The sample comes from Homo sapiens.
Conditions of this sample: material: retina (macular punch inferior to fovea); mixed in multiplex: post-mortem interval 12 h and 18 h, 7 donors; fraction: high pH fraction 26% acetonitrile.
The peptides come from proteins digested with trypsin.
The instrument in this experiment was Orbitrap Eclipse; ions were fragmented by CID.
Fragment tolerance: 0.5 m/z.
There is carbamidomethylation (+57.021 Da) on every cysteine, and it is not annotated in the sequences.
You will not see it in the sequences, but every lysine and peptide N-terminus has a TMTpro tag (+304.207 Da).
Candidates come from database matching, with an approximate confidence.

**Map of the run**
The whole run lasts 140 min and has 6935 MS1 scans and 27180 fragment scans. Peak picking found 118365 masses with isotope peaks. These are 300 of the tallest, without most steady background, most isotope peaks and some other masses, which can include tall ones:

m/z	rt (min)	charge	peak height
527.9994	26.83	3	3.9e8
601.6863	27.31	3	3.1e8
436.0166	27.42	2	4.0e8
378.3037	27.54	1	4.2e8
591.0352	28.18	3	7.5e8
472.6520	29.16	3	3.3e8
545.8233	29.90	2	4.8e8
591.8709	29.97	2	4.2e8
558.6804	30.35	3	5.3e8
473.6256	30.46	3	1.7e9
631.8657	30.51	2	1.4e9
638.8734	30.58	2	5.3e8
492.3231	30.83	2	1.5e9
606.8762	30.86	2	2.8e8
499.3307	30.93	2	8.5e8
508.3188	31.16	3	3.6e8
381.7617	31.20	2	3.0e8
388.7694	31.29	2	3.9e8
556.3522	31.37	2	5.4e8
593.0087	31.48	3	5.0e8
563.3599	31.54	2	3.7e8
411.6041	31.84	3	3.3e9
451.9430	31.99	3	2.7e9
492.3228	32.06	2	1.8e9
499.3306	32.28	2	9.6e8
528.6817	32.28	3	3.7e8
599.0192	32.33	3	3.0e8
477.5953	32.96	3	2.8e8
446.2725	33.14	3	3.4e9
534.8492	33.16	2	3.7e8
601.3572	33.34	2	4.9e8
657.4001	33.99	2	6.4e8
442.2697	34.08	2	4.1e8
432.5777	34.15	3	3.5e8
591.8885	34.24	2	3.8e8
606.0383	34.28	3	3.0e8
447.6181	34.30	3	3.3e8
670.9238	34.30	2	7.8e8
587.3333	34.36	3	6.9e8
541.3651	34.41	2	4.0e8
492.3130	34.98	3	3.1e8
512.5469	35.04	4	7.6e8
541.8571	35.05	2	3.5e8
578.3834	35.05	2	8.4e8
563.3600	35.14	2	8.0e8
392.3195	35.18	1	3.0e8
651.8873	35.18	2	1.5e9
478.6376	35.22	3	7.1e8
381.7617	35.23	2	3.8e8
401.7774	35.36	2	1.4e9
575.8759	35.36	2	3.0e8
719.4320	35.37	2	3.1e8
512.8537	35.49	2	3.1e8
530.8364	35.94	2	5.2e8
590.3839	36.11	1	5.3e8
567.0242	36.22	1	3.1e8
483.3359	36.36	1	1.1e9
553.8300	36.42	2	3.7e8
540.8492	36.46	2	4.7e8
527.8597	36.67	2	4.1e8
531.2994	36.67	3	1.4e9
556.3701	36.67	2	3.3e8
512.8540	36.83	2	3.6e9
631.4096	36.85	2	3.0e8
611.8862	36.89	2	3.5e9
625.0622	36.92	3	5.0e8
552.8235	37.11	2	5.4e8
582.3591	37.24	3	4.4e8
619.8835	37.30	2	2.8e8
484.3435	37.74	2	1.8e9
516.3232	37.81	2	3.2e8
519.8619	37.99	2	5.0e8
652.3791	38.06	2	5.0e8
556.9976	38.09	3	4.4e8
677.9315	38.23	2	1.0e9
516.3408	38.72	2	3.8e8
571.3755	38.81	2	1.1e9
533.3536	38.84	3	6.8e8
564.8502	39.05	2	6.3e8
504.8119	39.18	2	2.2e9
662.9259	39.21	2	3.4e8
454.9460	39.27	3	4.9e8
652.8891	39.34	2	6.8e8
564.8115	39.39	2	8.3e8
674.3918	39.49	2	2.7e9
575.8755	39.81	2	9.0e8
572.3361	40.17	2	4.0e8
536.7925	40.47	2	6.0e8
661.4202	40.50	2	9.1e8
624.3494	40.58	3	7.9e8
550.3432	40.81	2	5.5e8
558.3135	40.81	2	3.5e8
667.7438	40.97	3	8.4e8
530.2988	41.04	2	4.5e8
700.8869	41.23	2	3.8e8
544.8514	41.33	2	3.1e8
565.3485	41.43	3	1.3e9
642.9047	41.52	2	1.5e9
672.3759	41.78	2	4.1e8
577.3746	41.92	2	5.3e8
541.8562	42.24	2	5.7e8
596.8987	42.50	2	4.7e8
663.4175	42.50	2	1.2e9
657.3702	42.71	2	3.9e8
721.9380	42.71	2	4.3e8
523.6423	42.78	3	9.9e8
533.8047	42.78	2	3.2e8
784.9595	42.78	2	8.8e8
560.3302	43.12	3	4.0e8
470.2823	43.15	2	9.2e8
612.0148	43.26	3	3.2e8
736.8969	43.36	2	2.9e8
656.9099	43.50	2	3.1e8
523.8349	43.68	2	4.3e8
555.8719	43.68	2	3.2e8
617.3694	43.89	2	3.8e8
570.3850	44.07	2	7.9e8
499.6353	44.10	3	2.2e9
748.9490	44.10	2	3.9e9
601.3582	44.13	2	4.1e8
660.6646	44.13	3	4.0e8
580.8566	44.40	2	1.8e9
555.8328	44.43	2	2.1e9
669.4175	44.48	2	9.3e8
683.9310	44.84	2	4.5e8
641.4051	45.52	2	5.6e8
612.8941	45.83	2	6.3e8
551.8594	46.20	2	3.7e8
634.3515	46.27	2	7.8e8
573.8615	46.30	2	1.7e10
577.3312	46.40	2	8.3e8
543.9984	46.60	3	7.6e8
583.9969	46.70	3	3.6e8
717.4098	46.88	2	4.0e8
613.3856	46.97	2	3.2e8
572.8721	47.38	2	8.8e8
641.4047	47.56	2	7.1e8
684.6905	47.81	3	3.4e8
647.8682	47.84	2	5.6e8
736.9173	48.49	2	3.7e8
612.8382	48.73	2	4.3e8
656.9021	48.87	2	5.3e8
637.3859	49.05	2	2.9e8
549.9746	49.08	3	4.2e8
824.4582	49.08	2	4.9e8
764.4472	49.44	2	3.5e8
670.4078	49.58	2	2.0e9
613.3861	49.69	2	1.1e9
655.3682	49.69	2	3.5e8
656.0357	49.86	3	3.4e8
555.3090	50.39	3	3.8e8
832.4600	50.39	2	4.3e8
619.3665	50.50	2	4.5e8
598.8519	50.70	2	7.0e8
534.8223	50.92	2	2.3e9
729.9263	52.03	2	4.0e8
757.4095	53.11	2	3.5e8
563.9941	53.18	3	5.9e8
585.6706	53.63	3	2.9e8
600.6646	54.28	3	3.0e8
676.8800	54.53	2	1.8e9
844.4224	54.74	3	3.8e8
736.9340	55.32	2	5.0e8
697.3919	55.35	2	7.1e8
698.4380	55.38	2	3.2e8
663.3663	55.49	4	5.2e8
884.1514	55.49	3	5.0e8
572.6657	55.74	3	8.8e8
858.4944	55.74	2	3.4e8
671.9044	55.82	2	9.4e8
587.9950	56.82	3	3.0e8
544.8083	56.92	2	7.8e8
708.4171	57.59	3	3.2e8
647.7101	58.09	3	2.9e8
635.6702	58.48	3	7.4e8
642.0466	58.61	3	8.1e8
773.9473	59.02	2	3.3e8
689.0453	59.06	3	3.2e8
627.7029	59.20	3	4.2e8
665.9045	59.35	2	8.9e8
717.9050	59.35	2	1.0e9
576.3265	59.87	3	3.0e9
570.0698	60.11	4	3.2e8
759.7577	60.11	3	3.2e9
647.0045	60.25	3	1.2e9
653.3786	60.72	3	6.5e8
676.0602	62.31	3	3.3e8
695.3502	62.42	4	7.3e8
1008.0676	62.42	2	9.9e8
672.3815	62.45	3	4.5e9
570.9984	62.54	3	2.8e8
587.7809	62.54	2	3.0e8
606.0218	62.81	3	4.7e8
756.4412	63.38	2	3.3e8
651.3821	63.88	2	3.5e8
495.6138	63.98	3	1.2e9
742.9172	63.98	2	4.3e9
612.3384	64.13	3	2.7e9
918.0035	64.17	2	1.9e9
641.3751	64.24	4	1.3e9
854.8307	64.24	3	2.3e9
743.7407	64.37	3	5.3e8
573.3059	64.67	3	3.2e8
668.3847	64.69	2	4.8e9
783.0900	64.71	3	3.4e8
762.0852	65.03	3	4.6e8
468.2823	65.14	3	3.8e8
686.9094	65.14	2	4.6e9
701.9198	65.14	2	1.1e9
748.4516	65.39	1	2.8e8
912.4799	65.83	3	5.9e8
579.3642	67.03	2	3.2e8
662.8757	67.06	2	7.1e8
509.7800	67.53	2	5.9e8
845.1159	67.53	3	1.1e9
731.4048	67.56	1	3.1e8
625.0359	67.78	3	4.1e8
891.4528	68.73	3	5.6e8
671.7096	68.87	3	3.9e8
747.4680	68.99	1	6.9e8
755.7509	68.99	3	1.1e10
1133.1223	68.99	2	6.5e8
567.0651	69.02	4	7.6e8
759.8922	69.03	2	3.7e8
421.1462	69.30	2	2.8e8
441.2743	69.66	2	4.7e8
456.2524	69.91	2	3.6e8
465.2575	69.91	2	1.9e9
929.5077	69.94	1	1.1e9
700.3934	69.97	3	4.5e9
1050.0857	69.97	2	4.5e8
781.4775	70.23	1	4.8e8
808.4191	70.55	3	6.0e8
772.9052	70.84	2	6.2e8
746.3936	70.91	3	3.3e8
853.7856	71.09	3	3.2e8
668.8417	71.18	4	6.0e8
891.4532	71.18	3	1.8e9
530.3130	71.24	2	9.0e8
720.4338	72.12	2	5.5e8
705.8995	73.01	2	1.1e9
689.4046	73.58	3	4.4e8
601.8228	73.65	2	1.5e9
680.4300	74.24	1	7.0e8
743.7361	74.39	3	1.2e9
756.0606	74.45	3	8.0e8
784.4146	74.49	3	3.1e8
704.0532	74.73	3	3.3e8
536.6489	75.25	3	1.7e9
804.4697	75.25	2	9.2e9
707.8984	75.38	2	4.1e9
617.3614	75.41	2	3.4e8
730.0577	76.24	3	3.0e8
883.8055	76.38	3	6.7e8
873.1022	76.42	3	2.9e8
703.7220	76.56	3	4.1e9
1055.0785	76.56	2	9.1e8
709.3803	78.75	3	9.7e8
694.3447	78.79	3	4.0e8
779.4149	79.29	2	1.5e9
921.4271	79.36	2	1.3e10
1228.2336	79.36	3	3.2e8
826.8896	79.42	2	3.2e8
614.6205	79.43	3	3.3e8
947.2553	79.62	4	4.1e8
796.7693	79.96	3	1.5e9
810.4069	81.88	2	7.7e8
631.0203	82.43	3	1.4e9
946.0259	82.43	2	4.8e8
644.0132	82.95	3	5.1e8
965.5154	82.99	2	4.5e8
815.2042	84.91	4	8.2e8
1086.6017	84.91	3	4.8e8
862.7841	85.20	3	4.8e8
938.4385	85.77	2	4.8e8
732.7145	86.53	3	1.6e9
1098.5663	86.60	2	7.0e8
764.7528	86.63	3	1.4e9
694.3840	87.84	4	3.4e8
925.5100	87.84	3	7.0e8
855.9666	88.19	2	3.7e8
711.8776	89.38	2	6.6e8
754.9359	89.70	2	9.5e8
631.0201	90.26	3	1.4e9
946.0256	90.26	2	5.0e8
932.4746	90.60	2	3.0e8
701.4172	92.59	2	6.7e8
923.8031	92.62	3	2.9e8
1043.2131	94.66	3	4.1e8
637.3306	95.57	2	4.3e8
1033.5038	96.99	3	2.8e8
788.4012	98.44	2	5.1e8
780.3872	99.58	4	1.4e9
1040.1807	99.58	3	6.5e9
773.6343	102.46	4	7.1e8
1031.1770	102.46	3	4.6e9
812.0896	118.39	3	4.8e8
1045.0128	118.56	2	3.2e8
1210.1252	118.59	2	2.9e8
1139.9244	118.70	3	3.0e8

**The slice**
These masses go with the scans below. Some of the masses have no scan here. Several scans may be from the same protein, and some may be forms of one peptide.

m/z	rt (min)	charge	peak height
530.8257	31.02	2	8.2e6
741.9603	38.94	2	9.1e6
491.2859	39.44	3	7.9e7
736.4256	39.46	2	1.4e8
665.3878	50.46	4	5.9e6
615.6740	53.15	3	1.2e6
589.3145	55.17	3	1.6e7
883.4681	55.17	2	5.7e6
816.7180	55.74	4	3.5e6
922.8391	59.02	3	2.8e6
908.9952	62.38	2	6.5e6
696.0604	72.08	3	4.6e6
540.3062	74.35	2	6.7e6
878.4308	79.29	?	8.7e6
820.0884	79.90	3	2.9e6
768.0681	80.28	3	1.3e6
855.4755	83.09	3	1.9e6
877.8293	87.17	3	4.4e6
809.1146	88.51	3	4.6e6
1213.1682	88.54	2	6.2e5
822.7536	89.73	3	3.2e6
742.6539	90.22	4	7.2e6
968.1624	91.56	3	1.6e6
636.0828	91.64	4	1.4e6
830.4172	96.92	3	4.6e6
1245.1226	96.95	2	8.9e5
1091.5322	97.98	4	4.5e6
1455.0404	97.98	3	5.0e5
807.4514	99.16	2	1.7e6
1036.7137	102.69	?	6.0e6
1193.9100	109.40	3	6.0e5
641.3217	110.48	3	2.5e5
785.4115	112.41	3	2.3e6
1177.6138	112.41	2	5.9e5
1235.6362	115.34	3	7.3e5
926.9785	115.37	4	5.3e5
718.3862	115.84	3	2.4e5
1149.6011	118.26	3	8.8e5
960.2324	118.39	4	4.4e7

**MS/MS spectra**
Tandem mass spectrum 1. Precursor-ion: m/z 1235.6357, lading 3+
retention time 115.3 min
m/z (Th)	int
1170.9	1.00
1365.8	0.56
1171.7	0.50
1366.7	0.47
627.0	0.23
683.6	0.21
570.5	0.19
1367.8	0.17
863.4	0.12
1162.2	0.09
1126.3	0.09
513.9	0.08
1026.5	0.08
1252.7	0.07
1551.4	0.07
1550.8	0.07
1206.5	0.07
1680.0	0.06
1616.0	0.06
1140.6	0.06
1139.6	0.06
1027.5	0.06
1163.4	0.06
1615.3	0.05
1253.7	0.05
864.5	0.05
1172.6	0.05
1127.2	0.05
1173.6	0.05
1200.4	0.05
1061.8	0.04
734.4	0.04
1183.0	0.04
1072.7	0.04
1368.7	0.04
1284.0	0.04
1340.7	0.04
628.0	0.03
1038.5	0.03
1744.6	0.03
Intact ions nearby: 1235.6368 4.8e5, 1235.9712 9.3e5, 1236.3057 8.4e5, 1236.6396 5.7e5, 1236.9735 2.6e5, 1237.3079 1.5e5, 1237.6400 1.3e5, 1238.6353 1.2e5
Assignment: GTDGVEYLLIPVDNGTLTDFLEKEEEEA [fairly confident]
Source protein: Origin recognition complex subunit 2 (ORC2, Q13416)
Marked peaks: 513.9 = b7++; 570.5 = b8++; 627.0 = b9++; 683.6 = b10++; 734.4 = b5+; 863.4 = b6+; 864.5 = b6+ M+1; 1026.5 = b7+; 1027.5 = b7+ M+1; 1038.5 = y6+; 1072.7 = y16++; 1139.6 = b8+; 1170.9 = y18++; 1252.7 = b9+; 1253.7 = b9+ M+1; 1365.8 = b10+; 1366.7 = b10+ M+1

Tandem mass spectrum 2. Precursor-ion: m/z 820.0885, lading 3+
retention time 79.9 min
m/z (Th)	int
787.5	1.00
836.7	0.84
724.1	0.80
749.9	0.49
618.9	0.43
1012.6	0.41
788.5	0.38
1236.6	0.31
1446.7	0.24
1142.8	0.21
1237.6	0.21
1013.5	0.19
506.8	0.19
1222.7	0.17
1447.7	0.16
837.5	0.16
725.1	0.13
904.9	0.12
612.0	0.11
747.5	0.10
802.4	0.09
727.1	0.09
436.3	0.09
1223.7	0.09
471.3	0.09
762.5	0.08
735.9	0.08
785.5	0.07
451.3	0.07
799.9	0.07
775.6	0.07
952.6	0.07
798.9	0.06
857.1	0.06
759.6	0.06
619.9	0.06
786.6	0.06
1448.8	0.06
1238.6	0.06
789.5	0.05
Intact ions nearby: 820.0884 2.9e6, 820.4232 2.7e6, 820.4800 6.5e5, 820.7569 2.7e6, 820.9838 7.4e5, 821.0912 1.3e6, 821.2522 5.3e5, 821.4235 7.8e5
Assignment: EGPAQPGAPLPTFCWEQIR [tentative]
Source protein: Fatty acid desaturase 3 (FADS3, Q9Y5Q0), if the peptide is right
Marked peaks: 471.3 = b7++; 506.8 = b8++; 612.0 = b10++; 618.9 = y9++; 724.1 = y11++; 759.6 = y12++; 775.6 = b13-H2O++; 787.5 = b5+; 788.5 = b5+ M+1; 836.7 = y14++; 1012.6 = b8+; 1013.5 = b8+ M+1; 1142.8 = b18++; 1222.7 = b10+; 1223.7 = b10+ M+1; 1236.6 = y9+; 1237.6 = y9+ M+1; 1446.7 = y11+; 1447.7 = y11+ M+1

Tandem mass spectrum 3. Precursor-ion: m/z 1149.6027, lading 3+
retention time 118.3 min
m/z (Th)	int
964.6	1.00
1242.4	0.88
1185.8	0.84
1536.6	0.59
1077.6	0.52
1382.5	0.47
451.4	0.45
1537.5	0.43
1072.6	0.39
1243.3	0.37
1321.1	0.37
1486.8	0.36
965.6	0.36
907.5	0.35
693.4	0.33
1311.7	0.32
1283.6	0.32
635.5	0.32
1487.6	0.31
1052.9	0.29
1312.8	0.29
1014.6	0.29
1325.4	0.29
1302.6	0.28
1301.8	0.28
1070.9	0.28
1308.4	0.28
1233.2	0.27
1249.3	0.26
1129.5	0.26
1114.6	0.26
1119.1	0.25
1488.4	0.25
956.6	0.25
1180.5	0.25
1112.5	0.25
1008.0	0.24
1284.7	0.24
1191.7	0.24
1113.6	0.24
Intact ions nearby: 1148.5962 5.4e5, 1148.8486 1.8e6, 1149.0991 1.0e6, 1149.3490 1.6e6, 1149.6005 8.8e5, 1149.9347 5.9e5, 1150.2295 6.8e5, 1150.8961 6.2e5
Assignment: IVISGCDVYAEDSWDELLIGDVELK [fairly confident]
Source protein: Mitochondrial amidoxime-reducing component 1 (MTARC1, Q5VT66)
Marked peaks: 451.4 = y1+; 693.4 = y3+; 907.5 = y5+; 964.6 = y6+; 965.6 = y6+ M+1; 1008.0 = b15++; 1072.6 = b16++; 1077.6 = y7+; 1129.5 = b17++; 1185.8 = b18++; 1233.2 = b19-H2O++; 1242.4 = b19++; 1311.7 = b9+; 1312.8 = b9+ M+1

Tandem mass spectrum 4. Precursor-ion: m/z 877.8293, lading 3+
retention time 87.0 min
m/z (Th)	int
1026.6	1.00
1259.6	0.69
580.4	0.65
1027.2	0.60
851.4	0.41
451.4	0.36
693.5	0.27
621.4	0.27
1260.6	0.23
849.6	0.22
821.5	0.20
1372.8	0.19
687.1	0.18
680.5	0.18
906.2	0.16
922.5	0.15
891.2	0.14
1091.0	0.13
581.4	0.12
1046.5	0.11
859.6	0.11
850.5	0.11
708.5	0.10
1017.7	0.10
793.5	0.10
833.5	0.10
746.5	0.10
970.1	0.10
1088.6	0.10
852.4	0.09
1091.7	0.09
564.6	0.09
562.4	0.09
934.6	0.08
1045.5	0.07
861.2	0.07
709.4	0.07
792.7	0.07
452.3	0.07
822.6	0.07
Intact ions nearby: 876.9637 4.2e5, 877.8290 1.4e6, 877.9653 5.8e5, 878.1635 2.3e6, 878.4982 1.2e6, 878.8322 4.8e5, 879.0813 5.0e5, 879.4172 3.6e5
Assignment: ESSDQPPTIPVEILQLEK [fairly confident]
Source protein: Glutathione S-transferase C-terminal domain-containing protein (GSTCD, Q8NEC7)
Marked peaks: 451.4 = y1+; 452.3 = y1+ M+1; 562.4 = y2-H2O+; 580.4 = y2+; 581.4 = y2+ M+1; 621.4 = b9-H2O++; 687.1 = y9++; 693.5 = y3+; 821.5 = y4+; 822.6 = y4+ M+1; 833.5 = b5-H2O+ or y12-H2O++; 849.6 = b13++; 851.4 = b5+; 852.4 = b5+ M+1; 891.2 = y13++; 906.2 = b14++; 934.6 = y5+; 970.1 = b15++; 1017.7 = b16-H2O++; 1026.6 = b16++; 1045.5 = b7+; 1259.6 = b9+; 1260.6 = b9+ M+1; 1372.8 = y9+

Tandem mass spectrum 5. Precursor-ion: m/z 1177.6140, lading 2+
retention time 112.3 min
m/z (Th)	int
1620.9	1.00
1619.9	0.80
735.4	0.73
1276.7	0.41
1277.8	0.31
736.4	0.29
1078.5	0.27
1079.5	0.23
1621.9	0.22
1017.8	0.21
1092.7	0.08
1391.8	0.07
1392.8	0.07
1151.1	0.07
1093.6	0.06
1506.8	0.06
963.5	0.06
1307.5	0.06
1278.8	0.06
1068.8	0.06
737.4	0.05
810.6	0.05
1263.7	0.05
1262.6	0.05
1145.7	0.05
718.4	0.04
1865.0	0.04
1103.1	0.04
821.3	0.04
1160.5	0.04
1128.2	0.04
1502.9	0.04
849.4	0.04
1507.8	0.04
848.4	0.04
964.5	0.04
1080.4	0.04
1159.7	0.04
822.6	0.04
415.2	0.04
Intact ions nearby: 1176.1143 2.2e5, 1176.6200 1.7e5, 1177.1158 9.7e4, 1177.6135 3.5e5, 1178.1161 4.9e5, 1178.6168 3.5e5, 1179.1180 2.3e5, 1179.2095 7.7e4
Assignment: QFLQAAEAIDDIPFGITSN [fairly confident]
Source protein: Protein disulfide-isomerase (P4HB, P07237)
Marked peaks: 718.4 = y7-NH3+; 735.4 = y7+; 736.4 = y7+ M+1; 848.4 = y8+; 1078.5 = y10+; 1079.5 = y10+ M+1; 1092.7 = b7+; 1093.6 = b7+ M+1; 1145.7 = b8-H2O+; 1262.6 = y12+; 1276.7 = b9+; 1277.8 = b9+ M+1; 1506.8 = b11+; 1507.8 = b11+ M+1; 1619.9 = b12+; 1620.9 = b12+ M+1

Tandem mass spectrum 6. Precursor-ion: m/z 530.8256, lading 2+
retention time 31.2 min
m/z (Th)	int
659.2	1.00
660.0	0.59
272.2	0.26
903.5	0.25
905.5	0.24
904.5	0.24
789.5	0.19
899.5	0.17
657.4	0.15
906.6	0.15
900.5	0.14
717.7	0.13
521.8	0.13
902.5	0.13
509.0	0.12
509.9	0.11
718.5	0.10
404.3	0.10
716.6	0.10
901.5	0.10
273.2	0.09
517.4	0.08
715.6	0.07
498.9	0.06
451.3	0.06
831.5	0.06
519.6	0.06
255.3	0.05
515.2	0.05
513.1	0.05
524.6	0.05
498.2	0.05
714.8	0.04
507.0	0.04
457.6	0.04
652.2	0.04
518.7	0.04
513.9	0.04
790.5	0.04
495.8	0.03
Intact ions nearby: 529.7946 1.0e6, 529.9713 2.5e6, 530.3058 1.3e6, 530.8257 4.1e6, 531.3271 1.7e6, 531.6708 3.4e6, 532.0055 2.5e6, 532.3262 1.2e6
Assignment: VLTGNPR [leaning]
Source protein: Pigment epithelium-derived factor (SERPINF1, P36955), if the peptide is right
Marked peaks: 255.3 = y2-NH3+; 272.2 = y2+; 404.3 = b1+; 517.4 = b2+; 521.8 = prec-H2O++; 657.4 = y6+; 789.5 = b5+; 790.5 = b5+ M+1

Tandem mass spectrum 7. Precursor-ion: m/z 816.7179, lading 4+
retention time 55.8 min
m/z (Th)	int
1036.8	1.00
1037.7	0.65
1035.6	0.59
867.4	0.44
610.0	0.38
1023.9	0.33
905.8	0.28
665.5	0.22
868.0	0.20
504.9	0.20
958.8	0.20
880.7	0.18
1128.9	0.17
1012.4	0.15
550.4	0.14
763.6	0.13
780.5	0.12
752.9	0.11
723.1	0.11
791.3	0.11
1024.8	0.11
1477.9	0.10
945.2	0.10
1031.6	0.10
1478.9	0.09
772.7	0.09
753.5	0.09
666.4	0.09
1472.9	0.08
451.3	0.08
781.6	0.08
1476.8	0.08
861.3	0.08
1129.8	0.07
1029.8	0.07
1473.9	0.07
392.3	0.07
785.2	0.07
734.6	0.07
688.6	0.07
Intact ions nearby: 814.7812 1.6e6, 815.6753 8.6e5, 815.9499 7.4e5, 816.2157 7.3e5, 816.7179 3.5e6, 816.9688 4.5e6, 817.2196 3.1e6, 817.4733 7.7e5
Assignment: SPSKPLPEVTDEYKN(deam)DVK [confident]
Source protein: Lupus La protein (SSB, P05455)
Marked peaks: 392.3 = b1+; 451.3 = y1+; 504.9 = b4++; 550.4 = y2+; 610.0 = b6++; 665.5 = y3+; 666.4 = y3+ M+1; 688.6 = y6++; 723.1 = b8++; 752.9 = y14+++ or y7++; 763.6 = b9-H2O++ or y4-NH3+; 772.7 = b9++; 780.5 = y4+; 781.6 = y4+ M+1; 861.3 = y9++; 867.4 = b15+++; 880.7 = b11++; 905.8 = b16+++; 945.2 = b12++; 1023.9 = y12++; 1128.9 = y14++

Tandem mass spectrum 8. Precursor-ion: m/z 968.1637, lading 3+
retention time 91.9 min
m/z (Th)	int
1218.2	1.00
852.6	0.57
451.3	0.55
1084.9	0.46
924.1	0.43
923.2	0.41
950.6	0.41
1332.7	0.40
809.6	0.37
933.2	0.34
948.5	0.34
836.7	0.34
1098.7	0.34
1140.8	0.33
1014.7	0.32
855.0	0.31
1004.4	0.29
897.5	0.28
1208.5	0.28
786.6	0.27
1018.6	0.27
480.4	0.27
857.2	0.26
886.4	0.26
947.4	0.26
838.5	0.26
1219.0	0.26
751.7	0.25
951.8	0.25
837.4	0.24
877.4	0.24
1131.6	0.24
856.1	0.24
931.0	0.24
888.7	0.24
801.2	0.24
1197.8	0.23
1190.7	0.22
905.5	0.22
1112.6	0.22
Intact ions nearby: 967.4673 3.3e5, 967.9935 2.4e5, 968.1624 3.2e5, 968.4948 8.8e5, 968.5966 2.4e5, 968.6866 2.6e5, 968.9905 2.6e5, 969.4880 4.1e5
Assignment: GSDVANAVLDGADCIMLSGETAK [leaning]
Source protein: Pyruvate kinase PKM (PKM, P14618), if the peptide is right
Marked peaks: 451.3 = y1+; 809.6 = y5+; 886.4 = y14++; 947.4 = b16++; 1004.4 = b17++; 1018.6 = b8+; 1084.9 = y18++; 1131.6 = b9+; 1140.8 = y8+ or b20++

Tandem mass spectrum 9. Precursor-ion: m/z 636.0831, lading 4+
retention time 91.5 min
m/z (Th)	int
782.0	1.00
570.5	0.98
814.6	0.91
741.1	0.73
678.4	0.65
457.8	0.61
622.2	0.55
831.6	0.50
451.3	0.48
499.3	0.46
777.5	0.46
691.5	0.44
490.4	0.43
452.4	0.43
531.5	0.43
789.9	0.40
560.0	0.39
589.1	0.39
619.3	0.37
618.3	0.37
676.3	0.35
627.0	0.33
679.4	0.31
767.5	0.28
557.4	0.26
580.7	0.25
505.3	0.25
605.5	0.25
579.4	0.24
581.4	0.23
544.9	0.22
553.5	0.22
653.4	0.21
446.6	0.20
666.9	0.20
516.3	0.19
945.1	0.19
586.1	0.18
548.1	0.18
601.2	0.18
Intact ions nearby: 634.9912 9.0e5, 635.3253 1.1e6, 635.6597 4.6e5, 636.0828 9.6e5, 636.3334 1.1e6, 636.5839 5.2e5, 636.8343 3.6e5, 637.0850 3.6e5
Assignment: MLEVHFVGDDDVLNHILDR [confident]
Source protein: Origin recognition complex subunit 2 (ORC2, Q13416)
Marked peaks: 457.8 = b5++; 516.3 = y4+; 548.1 = y9++; 580.7 = b7++; 589.1 = y15+++; 605.5 = y10++; 622.2 = y16+++; 653.4 = y5+; 666.9 = b9++; 676.3 = b15+++; 678.4 = b3+; 679.4 = b3+ M+1; 691.5 = y12++; 741.1 = y13++; 767.5 = y6+; 777.5 = b4+; 782.0 = b11++; 789.9 = b18+++; 814.6 = y14++; 831.6 = b12++; 945.1 = b14++

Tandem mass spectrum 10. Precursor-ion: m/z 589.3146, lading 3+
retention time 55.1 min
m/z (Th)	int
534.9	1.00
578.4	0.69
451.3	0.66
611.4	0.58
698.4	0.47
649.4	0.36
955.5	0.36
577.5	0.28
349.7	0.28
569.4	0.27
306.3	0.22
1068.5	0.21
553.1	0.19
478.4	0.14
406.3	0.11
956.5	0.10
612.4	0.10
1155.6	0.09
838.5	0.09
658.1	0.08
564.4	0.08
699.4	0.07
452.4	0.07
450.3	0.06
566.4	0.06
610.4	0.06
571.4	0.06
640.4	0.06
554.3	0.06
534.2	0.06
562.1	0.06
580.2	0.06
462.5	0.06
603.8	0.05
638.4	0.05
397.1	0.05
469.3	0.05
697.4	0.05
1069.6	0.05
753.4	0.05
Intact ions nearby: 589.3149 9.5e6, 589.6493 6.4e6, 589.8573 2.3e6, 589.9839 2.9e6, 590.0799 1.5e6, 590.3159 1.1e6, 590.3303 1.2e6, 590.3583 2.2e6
Assignment: YGLDSDLSCK [confident]
Source protein: Pigment epithelium-derived factor (SERPINF1, P36955)
Marked peaks: 306.3 = y2++; 349.7 = y3++; 406.3 = y4++; 451.3 = y1+; 452.4 = y1+ M+1; 469.3 = b6-H2O++; 478.4 = b6++; 534.9 = b7++; 569.4 = b8-H2O++; 578.4 = b8++; 610.4 = a3+; 611.4 = y2+; 612.4 = y2+ M+1; 638.4 = b3+; 649.4 = b9-H2O++; 698.4 = y3+; 699.4 = y3+ M+1; 753.4 = b4+; 955.5 = b6+; 956.5 = b6+ M+1; 1068.5 = b7+; 1069.6 = b7+ M+1; 1155.6 = b8+

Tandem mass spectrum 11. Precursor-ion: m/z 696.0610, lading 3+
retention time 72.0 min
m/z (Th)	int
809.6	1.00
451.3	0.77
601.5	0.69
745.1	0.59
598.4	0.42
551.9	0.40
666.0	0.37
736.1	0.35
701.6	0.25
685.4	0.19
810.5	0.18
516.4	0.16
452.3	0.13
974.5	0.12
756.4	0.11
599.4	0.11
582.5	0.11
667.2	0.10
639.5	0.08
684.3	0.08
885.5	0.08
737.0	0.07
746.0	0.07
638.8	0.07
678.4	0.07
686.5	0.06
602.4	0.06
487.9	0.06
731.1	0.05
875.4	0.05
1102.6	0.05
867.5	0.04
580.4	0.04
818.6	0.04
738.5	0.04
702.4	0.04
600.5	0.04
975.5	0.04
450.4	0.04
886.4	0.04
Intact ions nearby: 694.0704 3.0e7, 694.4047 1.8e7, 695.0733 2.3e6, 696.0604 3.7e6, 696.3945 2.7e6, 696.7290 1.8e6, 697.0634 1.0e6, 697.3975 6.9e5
Assignment: PTEATAVGAVEASFK [confident]
Source protein: Pyruvate kinase PKM (PKM, P14618)
Marked peaks: 451.3 = y1+; 452.3 = y1+ M+1; 487.9 = b7++; 516.4 = b8++; 551.9 = b9++; 580.4 = y2-H2O+; 598.4 = y2+; 599.4 = y2+ M+1; 601.5 = b10++; 666.0 = b11++; 685.4 = y3+; 686.5 = y3+ M+1; 701.6 = b12++; 736.1 = b13-H2O++; 738.5 = y4-H2O+; 745.1 = b13++; 756.4 = y4+; 809.6 = b14-H2O++; 818.6 = b14++; 867.5 = y5-H2O+; 875.4 = b6+; 885.5 = y5+; 886.4 = y5+ M+1; 974.5 = b7+; 975.5 = b7+ M+1; 1102.6 = b9+

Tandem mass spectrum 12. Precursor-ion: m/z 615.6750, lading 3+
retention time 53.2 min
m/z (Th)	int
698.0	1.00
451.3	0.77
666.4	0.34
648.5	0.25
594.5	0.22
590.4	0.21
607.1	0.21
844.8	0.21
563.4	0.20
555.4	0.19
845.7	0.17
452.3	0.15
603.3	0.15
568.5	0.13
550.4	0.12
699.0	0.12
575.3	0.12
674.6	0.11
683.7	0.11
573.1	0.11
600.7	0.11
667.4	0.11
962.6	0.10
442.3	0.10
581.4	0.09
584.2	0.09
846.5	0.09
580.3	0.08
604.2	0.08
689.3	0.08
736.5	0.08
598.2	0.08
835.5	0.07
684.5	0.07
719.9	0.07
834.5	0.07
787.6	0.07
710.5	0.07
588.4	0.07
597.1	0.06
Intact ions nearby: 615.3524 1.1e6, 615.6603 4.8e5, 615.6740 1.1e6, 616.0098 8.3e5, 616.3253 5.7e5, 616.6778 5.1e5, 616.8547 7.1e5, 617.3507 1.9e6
Assignment: DVFPAQM(ox)EGVK [confident]
Source protein: Mitochondrial import receptor subunit TOM40B (TOMM40L, Q969M1)
Marked peaks: 442.3 = y5++; 451.3 = y1+; 452.3 = y1+ M+1; 550.4 = y2+; 555.4 = b7++; 590.4 = y8++ or y3-NH3+; 648.5 = b9++ or b3-H2O+; 666.4 = b3+; 667.4 = b3+ M+1; 698.0 = b10++; 736.5 = y4+; 834.5 = b5+; 962.6 = b6+

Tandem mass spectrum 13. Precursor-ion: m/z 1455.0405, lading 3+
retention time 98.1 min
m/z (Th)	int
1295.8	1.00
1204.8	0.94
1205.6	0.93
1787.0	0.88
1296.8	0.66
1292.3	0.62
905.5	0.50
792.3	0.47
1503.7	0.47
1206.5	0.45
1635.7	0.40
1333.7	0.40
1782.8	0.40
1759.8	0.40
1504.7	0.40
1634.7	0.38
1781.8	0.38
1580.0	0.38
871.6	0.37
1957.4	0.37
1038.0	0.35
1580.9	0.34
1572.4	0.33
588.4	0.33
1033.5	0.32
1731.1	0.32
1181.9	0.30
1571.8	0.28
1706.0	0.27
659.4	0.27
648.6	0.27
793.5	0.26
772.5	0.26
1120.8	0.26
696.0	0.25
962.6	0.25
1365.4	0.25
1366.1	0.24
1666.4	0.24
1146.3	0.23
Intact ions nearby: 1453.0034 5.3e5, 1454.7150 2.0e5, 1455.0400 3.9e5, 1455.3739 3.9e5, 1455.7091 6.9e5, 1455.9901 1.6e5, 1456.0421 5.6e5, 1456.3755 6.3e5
Assignment: NEEDIGAGDQGLMFGYATDETEECMPLTIVLAHK [confident]
Source protein: S-adenosylmethionine synthase isoform type-2 (MAT2A, P31153)
Marked peaks: 588.4 = y2+; 648.6 = y9++; 659.4 = y3+; 696.0 = b11++; 772.5 = y4+; 792.3 = b4+; 793.5 = b4+ M+1; 871.6 = y5+; 905.5 = b5+; 962.6 = b6+; 1033.5 = b7+; 1038.0 = y15++; 1146.3 = y17++; 1181.9 = y18++; 1205.6 = b9+; 1206.5 = b9+ M+1; 1295.8 = y9+; 1296.8 = y9+ M+1; 1333.7 = b10+; 1365.4 = y21++; 1503.7 = b12+; 1504.7 = b12+ M+1; 1580.0 = y25++; 1634.7 = b13+; 1635.7 = b13+ M+1; 1781.8 = b14+; 1782.8 = b14+ M+1

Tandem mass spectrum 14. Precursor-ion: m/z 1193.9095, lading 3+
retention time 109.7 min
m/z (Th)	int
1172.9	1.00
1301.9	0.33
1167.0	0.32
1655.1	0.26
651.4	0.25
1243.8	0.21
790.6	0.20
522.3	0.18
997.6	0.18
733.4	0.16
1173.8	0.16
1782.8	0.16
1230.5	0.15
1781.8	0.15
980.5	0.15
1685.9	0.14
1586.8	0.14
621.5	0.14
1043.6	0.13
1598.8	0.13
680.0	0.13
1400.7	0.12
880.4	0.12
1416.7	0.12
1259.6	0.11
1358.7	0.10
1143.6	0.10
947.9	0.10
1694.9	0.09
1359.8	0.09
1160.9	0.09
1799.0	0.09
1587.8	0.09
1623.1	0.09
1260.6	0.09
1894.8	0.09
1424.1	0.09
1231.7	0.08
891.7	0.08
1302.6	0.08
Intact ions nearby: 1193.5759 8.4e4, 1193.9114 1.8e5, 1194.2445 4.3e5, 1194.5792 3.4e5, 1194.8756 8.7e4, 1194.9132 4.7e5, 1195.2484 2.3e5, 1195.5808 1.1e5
Assignment: SLIDM(ox)YSEVLDVLSDYDASYNTQDHLPR [confident]
Source protein: Dynamin-like GTPase OPA1, mitochondrial (OPA1, O60313)
Marked peaks: 522.3 = y4+; 651.4 = y11++; 680.0 = b9++; 733.4 = b4+; 790.6 = y13++; 880.4 = b5+; 891.7 = y15++; 947.9 = y16++; 980.5 = y8+; 997.6 = y17++; 1043.6 = b6+; 1143.6 = y9+; 1160.9 = y20++; 1167.0 = b18-H2O++; 1230.5 = y10+; 1259.6 = b8+; 1260.6 = b8+ M+1; 1358.7 = b9+; 1359.8 = b9+ M+1; 1416.7 = y12+; 1424.1 = y24++; 1586.8 = b11+; 1587.8 = b11+ M+1; 1655.1 = b26++; 1685.9 = b12+; 1781.8 = y15+; 1782.8 = y15+ M+1; 1799.0 = b13+; 1894.8 = y16+

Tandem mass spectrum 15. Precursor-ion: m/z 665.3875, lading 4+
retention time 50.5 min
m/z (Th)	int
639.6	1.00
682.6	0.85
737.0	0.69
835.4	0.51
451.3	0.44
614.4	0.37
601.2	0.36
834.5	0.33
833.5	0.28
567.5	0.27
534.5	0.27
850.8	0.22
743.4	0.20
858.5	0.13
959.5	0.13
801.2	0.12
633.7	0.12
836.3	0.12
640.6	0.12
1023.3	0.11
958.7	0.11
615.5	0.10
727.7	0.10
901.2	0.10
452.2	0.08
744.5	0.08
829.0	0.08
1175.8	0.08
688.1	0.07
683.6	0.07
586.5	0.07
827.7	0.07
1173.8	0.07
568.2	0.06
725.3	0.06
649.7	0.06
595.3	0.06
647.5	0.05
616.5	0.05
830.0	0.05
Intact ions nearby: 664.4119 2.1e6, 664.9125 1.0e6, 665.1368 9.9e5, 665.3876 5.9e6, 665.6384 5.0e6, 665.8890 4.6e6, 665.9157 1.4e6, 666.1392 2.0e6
Assignment: RSPSKPLPEVTDEYK [confident]
Source protein: Lupus La protein (SSB, P05455)
Marked peaks: 451.3 = y1+; 452.2 = y1+ M+1; 534.5 = b9+++; 567.5 = b10+++; 601.2 = b11+++; 614.4 = y2+; 615.5 = y2+ M+1; 639.6 = b12+++; 682.6 = b13+++; 688.1 = b7++; 727.7 = b8-H2O++ or y14-H2O+++; 743.4 = y3+; 744.5 = y3+ M+1; 801.2 = b9++; 850.8 = b10++; 858.5 = y4+; 901.2 = b11++; 958.7 = b12++; 959.5 = y5+; 1023.3 = b13++

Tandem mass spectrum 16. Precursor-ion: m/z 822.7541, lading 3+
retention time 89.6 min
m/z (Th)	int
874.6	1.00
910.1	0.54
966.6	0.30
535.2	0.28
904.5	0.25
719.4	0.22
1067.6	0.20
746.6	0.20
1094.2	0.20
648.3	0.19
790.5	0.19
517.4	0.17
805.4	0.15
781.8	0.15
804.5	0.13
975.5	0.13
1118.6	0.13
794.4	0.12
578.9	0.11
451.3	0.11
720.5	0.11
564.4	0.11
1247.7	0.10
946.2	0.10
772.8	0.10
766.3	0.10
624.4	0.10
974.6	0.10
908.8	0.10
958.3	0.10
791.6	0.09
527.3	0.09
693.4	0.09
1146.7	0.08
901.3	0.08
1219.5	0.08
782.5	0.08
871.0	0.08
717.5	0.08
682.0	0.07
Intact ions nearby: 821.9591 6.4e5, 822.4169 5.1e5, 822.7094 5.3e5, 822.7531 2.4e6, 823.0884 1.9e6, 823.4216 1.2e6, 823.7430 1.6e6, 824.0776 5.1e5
Assignment: VISLQECLDEANAALDSASR [confident]
Source protein: Thyroid receptor-interacting protein 11 (TRIP11, Q15643)
Marked peaks: 517.4 = b2+; 535.2 = y5+; 648.3 = y6+; 682.0 = b9++; 717.5 = b4+; 719.4 = y7+; 720.5 = y7+ M+1; 746.6 = b10++; 790.5 = y8+; 791.6 = y8+ M+1; 874.6 = b13++; 904.5 = y9+; 910.1 = b14++; 966.6 = b15++; 974.6 = b6+; 975.5 = y10+; 1067.6 = b17++; 1094.2 = b18-H2O++; 1146.7 = b19++; 1219.5 = y12+; 1247.7 = b8+

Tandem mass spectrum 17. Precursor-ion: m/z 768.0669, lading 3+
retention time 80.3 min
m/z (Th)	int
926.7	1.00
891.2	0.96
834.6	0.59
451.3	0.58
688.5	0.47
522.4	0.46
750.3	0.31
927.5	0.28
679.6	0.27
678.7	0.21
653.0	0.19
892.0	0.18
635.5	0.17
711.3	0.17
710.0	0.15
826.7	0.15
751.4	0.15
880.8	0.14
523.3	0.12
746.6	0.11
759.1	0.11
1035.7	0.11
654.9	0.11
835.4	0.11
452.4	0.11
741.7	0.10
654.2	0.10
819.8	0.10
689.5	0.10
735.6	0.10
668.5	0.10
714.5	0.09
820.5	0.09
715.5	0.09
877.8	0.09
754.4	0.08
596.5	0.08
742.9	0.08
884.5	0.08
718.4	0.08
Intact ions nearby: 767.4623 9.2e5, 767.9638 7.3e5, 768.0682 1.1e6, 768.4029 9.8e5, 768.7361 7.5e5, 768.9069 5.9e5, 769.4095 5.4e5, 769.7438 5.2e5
Assignment: YEGYCVDLAYEIAK [fairly confident]
Source protein: Glutamate receptor 3 (GRIA3, P42263)
Marked peaks: 451.3 = y1+; 452.4 = y1+ M+1; 522.4 = y2+; 523.3 = y2+ M+1; 596.5 = b7++; 635.5 = y3+; 653.0 = b8++; 679.6 = b9-H2O++; 688.5 = b9++; 746.6 = y4-H2O+; 834.6 = b11++; 891.2 = b12++; 926.7 = b13++

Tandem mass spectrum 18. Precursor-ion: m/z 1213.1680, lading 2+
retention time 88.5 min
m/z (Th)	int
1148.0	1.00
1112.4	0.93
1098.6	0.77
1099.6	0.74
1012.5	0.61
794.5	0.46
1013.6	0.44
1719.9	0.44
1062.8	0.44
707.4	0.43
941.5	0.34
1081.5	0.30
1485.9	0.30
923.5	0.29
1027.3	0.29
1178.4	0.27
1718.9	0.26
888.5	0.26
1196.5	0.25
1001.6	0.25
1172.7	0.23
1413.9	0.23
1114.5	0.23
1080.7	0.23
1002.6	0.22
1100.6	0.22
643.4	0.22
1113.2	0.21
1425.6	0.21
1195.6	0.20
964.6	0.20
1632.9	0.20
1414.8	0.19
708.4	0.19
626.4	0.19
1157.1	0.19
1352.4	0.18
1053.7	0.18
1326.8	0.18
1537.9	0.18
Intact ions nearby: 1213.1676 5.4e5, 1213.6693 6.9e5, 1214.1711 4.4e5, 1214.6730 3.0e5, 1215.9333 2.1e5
Assignment: TATESFASDPILYRPVAVAL [confident]
Source protein: Pyruvate kinase PKM (PKM, P14618)
Marked peaks: 707.4 = b4+; 794.5 = b5+; 888.5 = y8+; 923.5 = b6-H2O+; 941.5 = b6+; 1001.6 = y9+; 1012.5 = b7+; 1013.6 = b7+ M+1; 1027.3 = b16++; 1062.8 = b17++; 1081.5 = b8-H2O+; 1112.4 = b18++; 1196.5 = b9-H2O+; 1326.8 = y12+; 1413.9 = y13+; 1414.8 = y13+ M+1; 1537.9 = b12+; 1718.9 = y16+

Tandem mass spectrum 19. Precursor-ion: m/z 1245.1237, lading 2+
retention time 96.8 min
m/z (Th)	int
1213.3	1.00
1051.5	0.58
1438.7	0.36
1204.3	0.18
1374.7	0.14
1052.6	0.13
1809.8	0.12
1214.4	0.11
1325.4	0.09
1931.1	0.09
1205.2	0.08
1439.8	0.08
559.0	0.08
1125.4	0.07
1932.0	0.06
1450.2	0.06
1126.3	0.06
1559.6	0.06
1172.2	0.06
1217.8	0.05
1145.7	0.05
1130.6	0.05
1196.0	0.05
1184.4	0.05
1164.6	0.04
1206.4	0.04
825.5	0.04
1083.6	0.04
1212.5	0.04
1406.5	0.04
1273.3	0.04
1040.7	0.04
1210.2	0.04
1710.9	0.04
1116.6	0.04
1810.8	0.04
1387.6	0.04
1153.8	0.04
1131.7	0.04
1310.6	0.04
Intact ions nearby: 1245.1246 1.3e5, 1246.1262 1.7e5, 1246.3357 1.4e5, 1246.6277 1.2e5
Assignment: IM(ox)DNCEELIPEYLNFIR [fairly confident]
Source protein: Heat shock protein HSP 90-alpha (HSP90AA1, P07900) (or a close relative)
Marked peaks: 825.5 = y6+; 1051.5 = y8+; 1052.6 = y8+ M+1; 1083.6 = b6+; 1164.6 = y9+; 1184.4 = a7+; 1212.5 = b7+; 1325.4 = b8+; 1438.7 = b9+; 1439.8 = b9+ M+1; 1809.8 = y14+

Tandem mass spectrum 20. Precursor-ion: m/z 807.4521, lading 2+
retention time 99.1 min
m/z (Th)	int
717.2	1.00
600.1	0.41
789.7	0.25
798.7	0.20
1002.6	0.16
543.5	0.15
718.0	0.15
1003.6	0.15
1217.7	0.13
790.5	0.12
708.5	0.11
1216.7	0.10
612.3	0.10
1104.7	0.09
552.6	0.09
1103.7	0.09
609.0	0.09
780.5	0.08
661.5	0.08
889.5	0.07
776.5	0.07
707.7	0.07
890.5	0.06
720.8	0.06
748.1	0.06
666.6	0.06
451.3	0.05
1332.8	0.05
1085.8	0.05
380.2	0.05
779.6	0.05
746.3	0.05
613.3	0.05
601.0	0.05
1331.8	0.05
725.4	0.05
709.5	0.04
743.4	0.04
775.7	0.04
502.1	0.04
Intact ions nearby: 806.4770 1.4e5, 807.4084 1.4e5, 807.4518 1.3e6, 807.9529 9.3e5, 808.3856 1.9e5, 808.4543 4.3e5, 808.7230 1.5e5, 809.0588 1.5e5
Assignment: LVDGSLLTLDTY [confident]
Source protein: Amphiphysin (AMPH, P49418)
Marked peaks: 380.2 = y3-H2O+; 612.3 = y5+; 613.3 = y5+ M+1; 661.5 = a4+; 725.4 = y6+; 776.5 = b5+; 798.7 = prec-H2O++; 889.5 = b6+; 1002.6 = b7+; 1103.7 = b8+; 1216.7 = b9+; 1331.8 = b10+

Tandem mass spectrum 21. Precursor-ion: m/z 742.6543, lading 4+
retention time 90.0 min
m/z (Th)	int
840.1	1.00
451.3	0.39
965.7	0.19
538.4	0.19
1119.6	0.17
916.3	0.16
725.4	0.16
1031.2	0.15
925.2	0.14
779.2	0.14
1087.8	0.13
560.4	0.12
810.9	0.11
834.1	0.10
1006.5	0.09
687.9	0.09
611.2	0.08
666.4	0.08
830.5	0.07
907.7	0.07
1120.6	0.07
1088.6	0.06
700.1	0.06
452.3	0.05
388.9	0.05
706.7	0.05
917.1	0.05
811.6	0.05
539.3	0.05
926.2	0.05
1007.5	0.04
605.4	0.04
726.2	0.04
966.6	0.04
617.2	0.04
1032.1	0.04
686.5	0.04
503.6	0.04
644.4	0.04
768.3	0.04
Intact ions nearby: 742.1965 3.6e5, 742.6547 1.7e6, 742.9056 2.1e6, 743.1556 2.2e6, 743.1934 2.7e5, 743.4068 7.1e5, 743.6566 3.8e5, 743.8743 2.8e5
Assignment: GVVDSEDLPLNISR(cit)EMLQQSK [leaning] / GVVDSEDLPLN(deam)ISREMLQQSK [doubtful]
Source protein: Heat shock protein HSP 90-alpha (HSP90AA1, P07900) (or a close relative)
Marked peaks under the best match: 451.3 = y1+; 452.3 = y1+ M+1; 538.4 = y2+; 539.3 = y2+ M+1; 560.4 = b3+; 666.4 = y3+; 779.2 = b12++; 810.9 = y11-H2O++; 925.2 = y13++; 965.7 = b15++; 1006.5 = b7+; 1007.5 = b7+ M+1; 1031.2 = b16++; 1087.8 = b17++; 1119.6 = b8+; 1120.6 = b8+ M+1

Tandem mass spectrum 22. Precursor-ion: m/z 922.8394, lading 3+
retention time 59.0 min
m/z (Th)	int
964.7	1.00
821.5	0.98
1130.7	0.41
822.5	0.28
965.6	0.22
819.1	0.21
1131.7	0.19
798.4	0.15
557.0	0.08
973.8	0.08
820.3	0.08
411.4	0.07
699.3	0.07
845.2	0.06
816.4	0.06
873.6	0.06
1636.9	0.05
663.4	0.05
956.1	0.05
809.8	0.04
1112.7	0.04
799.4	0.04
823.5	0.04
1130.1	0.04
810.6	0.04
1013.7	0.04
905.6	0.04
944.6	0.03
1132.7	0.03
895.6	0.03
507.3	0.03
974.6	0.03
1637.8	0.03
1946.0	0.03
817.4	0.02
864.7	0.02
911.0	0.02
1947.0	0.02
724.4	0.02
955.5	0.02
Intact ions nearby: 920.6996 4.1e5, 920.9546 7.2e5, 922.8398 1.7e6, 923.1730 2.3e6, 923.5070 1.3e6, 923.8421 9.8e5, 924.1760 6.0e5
Assignment: TVGTPIASVPGSTN(deam)TGTVPGSEK [leaning]
Source protein: 26S proteasome non-ATPase regulatory subunit 1 (PSMD1, Q99460), if the peptide is right
Marked peaks: 411.4 = y5++; 557.0 = b9-H2O++; 663.4 = b4+; 724.4 = y4+; 819.1 = y14++; 821.5 = y5+; 822.5 = y5+ M+1; 845.2 = b15++; 864.7 = b16-H2O++; 944.6 = b7+; 964.7 = b18-H2O++; 973.8 = b18++; 1112.7 = b9-H2O+; 1130.7 = b9+; 1636.9 = y14+; 1637.8 = y14+ M+1; 1946.0 = b18+; 1947.0 = b18+ M+1

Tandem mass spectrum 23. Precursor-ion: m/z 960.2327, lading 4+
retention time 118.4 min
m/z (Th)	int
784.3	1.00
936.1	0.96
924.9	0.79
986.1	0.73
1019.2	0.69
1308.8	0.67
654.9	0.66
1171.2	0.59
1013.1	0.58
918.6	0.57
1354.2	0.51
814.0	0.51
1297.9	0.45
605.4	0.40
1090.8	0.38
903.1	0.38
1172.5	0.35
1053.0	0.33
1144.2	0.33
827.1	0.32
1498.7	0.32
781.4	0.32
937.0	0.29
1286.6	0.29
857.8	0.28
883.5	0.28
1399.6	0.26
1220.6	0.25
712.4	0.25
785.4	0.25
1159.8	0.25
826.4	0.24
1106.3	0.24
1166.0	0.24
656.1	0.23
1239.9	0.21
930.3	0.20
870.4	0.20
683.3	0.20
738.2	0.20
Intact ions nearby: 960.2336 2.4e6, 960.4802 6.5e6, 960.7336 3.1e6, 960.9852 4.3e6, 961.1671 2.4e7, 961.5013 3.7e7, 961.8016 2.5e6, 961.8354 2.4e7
Assignment: KMDLIDLEDETIDAEVMNSLAVTMDDFR [fairly confident]
Source protein: Transitional endoplasmic reticulum ATPase (VCP, P55072)
Marked peaks: 605.4 = b5++; 683.3 = y5+; 784.3 = y6+; 785.4 = y6+ M+1; 883.5 = y7+; 1013.1 = b12++; 1106.3 = b14++; 1220.6 = b16++; 1399.6 = y12+; 1498.7 = y13+

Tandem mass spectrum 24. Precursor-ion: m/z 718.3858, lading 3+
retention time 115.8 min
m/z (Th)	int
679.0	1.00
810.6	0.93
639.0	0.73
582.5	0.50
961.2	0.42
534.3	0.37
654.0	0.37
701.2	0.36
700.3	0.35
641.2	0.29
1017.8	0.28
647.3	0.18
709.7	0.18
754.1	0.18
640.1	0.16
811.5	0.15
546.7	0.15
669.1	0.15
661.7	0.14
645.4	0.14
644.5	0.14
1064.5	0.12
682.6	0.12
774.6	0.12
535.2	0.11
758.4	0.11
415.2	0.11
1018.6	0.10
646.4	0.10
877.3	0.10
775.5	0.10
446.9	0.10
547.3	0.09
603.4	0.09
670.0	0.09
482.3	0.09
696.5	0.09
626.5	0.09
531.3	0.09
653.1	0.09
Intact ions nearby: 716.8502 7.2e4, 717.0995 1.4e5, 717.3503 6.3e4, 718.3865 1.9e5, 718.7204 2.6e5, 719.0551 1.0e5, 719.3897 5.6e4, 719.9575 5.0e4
Against scan 5, this peptide measures about 201.08 Da lighter. Shifted by that mass: scan 5's y7+ to 534.3 (y5+ here), y8+ to 647.3 (y6+ here), y10+ to 877.3 (y8+ here).
Assignment: QFLQAAEAIDDIPFGIT [tentative]
Source protein: Protein disulfide-isomerase (P4HB, P07237), if the peptide is right
Marked peaks: 534.3 = y5+; 535.2 = y5+ M+1; 582.5 = b8++; 639.0 = b9++; 647.3 = y6+; 696.5 = b10++; 754.1 = b11++; 810.6 = b12++; 877.3 = y8+; 961.2 = b15++; 1017.8 = b16++

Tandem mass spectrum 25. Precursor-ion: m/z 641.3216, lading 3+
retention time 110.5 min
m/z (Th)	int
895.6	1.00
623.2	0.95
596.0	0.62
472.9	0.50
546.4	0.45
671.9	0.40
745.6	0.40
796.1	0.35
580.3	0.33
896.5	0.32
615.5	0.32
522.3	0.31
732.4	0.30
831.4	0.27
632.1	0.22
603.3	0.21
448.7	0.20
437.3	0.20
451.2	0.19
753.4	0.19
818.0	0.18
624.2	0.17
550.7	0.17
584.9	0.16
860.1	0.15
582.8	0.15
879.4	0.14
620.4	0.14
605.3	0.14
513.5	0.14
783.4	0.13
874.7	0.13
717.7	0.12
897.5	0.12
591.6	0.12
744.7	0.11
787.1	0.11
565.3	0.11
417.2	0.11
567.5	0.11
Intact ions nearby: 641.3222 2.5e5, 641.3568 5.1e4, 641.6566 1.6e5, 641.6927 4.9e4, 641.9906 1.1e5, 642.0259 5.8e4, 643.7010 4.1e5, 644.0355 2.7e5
Assignment: YAEDIFGELFTQAN [fairly confident]
Source protein: Actin-binding protein WASF2 (WASF2, Q9Y6W5)
Marked peaks: 580.3 = y5+; 615.5 = b8++; 671.9 = b9++; 745.6 = b10++; 783.4 = b4+; 787.1 = b11-H2O++; 796.1 = b11++; 860.1 = b12++; 879.4 = y8+; 895.6 = b13++

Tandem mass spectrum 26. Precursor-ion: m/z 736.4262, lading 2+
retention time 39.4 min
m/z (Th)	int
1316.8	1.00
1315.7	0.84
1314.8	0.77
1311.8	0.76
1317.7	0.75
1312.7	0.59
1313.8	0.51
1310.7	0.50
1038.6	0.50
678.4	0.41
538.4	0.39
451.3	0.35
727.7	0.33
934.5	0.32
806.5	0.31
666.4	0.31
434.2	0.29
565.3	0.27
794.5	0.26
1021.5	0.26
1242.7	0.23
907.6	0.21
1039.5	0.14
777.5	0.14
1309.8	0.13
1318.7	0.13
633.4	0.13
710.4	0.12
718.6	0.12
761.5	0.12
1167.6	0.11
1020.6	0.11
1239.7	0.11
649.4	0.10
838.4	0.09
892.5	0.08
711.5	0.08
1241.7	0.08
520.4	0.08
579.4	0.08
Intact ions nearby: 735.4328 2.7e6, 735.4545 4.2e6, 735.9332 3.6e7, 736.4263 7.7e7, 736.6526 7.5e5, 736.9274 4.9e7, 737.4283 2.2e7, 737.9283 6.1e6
Assignment: EMLQQSK [confident]
Source protein: Heat shock protein HSP 90-alpha (HSP90AA1, P07900) (or a close relative)
Marked peaks: 434.2 = b1+; 451.3 = y1+; 520.4 = y2-H2O+; 538.4 = y2+; 565.3 = b2+; 649.4 = y3-NH3+; 666.4 = y3+; 678.4 = b3+; 727.7 = prec-H2O++; 777.5 = y4-NH3+; 794.5 = y4+; 806.5 = b4+; 907.6 = y5+; 934.5 = b5+; 1020.6 = y6-H2O+; 1021.5 = b6+; 1038.6 = y6+; 1039.5 = y6+ M+1

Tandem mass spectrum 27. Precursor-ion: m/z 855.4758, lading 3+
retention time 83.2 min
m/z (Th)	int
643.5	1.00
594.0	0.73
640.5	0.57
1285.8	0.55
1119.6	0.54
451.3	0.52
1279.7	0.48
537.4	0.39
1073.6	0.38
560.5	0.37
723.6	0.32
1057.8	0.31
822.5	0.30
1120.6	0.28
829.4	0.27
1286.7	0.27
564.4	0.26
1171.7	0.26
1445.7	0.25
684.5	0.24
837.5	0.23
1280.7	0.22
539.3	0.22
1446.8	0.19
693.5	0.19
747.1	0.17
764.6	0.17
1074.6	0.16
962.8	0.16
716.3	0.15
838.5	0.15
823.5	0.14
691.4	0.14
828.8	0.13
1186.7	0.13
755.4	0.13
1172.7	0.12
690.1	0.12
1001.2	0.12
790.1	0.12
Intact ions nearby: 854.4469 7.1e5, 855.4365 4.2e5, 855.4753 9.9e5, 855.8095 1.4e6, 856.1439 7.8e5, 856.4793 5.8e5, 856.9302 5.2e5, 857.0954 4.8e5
Assignment: ELGSPEGVLVCPSIEELK [confident]
Source protein: PAN2-PAN3 deadenylation complex catalytic subunit PAN2 (PAN2, Q504Q3)
Marked peaks: 451.3 = y1+; 537.4 = b8++; 560.5 = y7++; 564.4 = y2+; 594.0 = b9++; 640.5 = y8++; 643.5 = b10++; 690.1 = y9++; 691.4 = b4+; 693.5 = y3+; 723.6 = b11++; 822.5 = y4+; 823.5 = y4+ M+1; 1001.2 = b16++; 1057.8 = b17++; 1073.6 = b8+; 1074.6 = b8+ M+1; 1119.6 = y7+; 1120.6 = y7+ M+1; 1186.7 = b9+; 1279.7 = y8+; 1280.7 = y8+ M+1; 1285.8 = b10+; 1286.7 = b10+ M+1; 1445.7 = b11+; 1446.8 = b11+ M+1

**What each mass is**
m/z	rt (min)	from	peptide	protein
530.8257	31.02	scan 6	VLTGNPR (uncertain)	SERPINF1, if the peptide is right
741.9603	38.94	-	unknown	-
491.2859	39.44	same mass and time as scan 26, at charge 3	EMLQQSK	HSP90AA1 (or a close relative)
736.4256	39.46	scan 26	EMLQQSK	HSP90AA1 (or a close relative)
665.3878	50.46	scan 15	RSPSKPLPEVTDEYK	SSB
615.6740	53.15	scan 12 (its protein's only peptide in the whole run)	DVFPAQM(ox)EGVK	TOMM40L (rests on one peptide)
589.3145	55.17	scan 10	YGLDSDLSCK	SERPINF1
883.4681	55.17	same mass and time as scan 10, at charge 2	YGLDSDLSCK	SERPINF1
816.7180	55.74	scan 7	SPSKPLPEVTDEYKN(deam)DVK	SSB
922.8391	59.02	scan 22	TVGTPIASVPGSTN(deam)TGTVPGSEK (uncertain)	PSMD1, if the peptide is right
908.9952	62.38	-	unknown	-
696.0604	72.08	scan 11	PTEATAVGAVEASFK	PKM
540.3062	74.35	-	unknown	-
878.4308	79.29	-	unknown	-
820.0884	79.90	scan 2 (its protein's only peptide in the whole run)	EGPAQPGAPLPTFCWEQIR (uncertain)	FADS3, if the peptide is right (rests on one peptide)
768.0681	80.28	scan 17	YEGYCVDLAYEIAK	GRIA3
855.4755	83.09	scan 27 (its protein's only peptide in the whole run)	ELGSPEGVLVCPSIEELK	PAN2 (rests on one peptide)
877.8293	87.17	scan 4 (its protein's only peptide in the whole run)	ESSDQPPTIPVEILQLEK	GSTCD (rests on one peptide)
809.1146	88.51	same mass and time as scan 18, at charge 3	TATESFASDPILYRPVAVAL	PKM
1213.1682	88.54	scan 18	TATESFASDPILYRPVAVAL	PKM
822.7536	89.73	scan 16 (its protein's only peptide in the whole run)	VISLQECLDEANAALDSASR	TRIP11 (rests on one peptide)
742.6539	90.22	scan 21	GVVDSEDLPLNISR(cit)EMLQQSK (site uncertain)	HSP90AA1 (or a close relative)
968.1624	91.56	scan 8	GSDVANAVLDGADCIMLSGETAK (uncertain)	PKM, if the peptide is right
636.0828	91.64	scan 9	MLEVHFVGDDDVLNHILDR	ORC2
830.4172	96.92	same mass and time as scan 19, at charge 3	IM(ox)DNCEELIPEYLNFIR	HSP90AA1 (or a close relative)
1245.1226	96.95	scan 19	IM(ox)DNCEELIPEYLNFIR	HSP90AA1 (or a close relative)
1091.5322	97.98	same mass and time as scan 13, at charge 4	NEEDIGAGDQGLMFGYATDETEECMPLTIVLAHK	MAT2A
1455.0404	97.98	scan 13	NEEDIGAGDQGLMFGYATDETEECMPLTIVLAHK	MAT2A
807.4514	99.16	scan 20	LVDGSLLTLDTY	AMPH
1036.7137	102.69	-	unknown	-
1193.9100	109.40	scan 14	SLIDM(ox)YSEVLDVLSDYDASYNTQDHLPR	OPA1
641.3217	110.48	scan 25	YAEDIFGELFTQAN	WASF2
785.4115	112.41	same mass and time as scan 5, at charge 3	QFLQAAEAIDDIPFGITSN	P4HB
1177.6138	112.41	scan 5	QFLQAAEAIDDIPFGITSN	P4HB
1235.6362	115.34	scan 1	GTDGVEYLLIPVDNGTLTDFLEKEEEEA	ORC2
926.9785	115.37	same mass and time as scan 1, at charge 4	GTDGVEYLLIPVDNGTLTDFLEKEEEEA	ORC2
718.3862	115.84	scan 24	QFLQAAEAIDDIPFGIT (uncertain)	P4HB, if the peptide is right
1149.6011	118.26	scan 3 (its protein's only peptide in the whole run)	IVISGCDVYAEDSWDELLIGDVELK	MTARC1 (rests on one peptide)
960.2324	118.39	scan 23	KMDLIDLEDETIDAEVMNSLAVTMDDFR	VCP

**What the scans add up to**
- Scans 1 and 9: 2 peptides of Origin recognition complex subunit 2 (ORC2, Q13416). These scans cover residues 11-29 and 550-577 of its 577 residues.
- Scans 7 and 15: 2 peptides of Lupus La protein (SSB, P05455). These scans cover residues 91-109 of its 408 residues.
- Scans 11 and 18: 2 peptides of Pyruvate kinase PKM (PKM, P14618). These scans cover residues 93-112 and 408-422 of its 531 residues. Scan 8 may belong here too.
- Scans 19, 21 and 26: 3 peptides of Heat shock protein HSP 90-alpha (HSP90AA1, P07900). These scans cover residues 370-407 of its 732 residues. Each could also come from a close relative.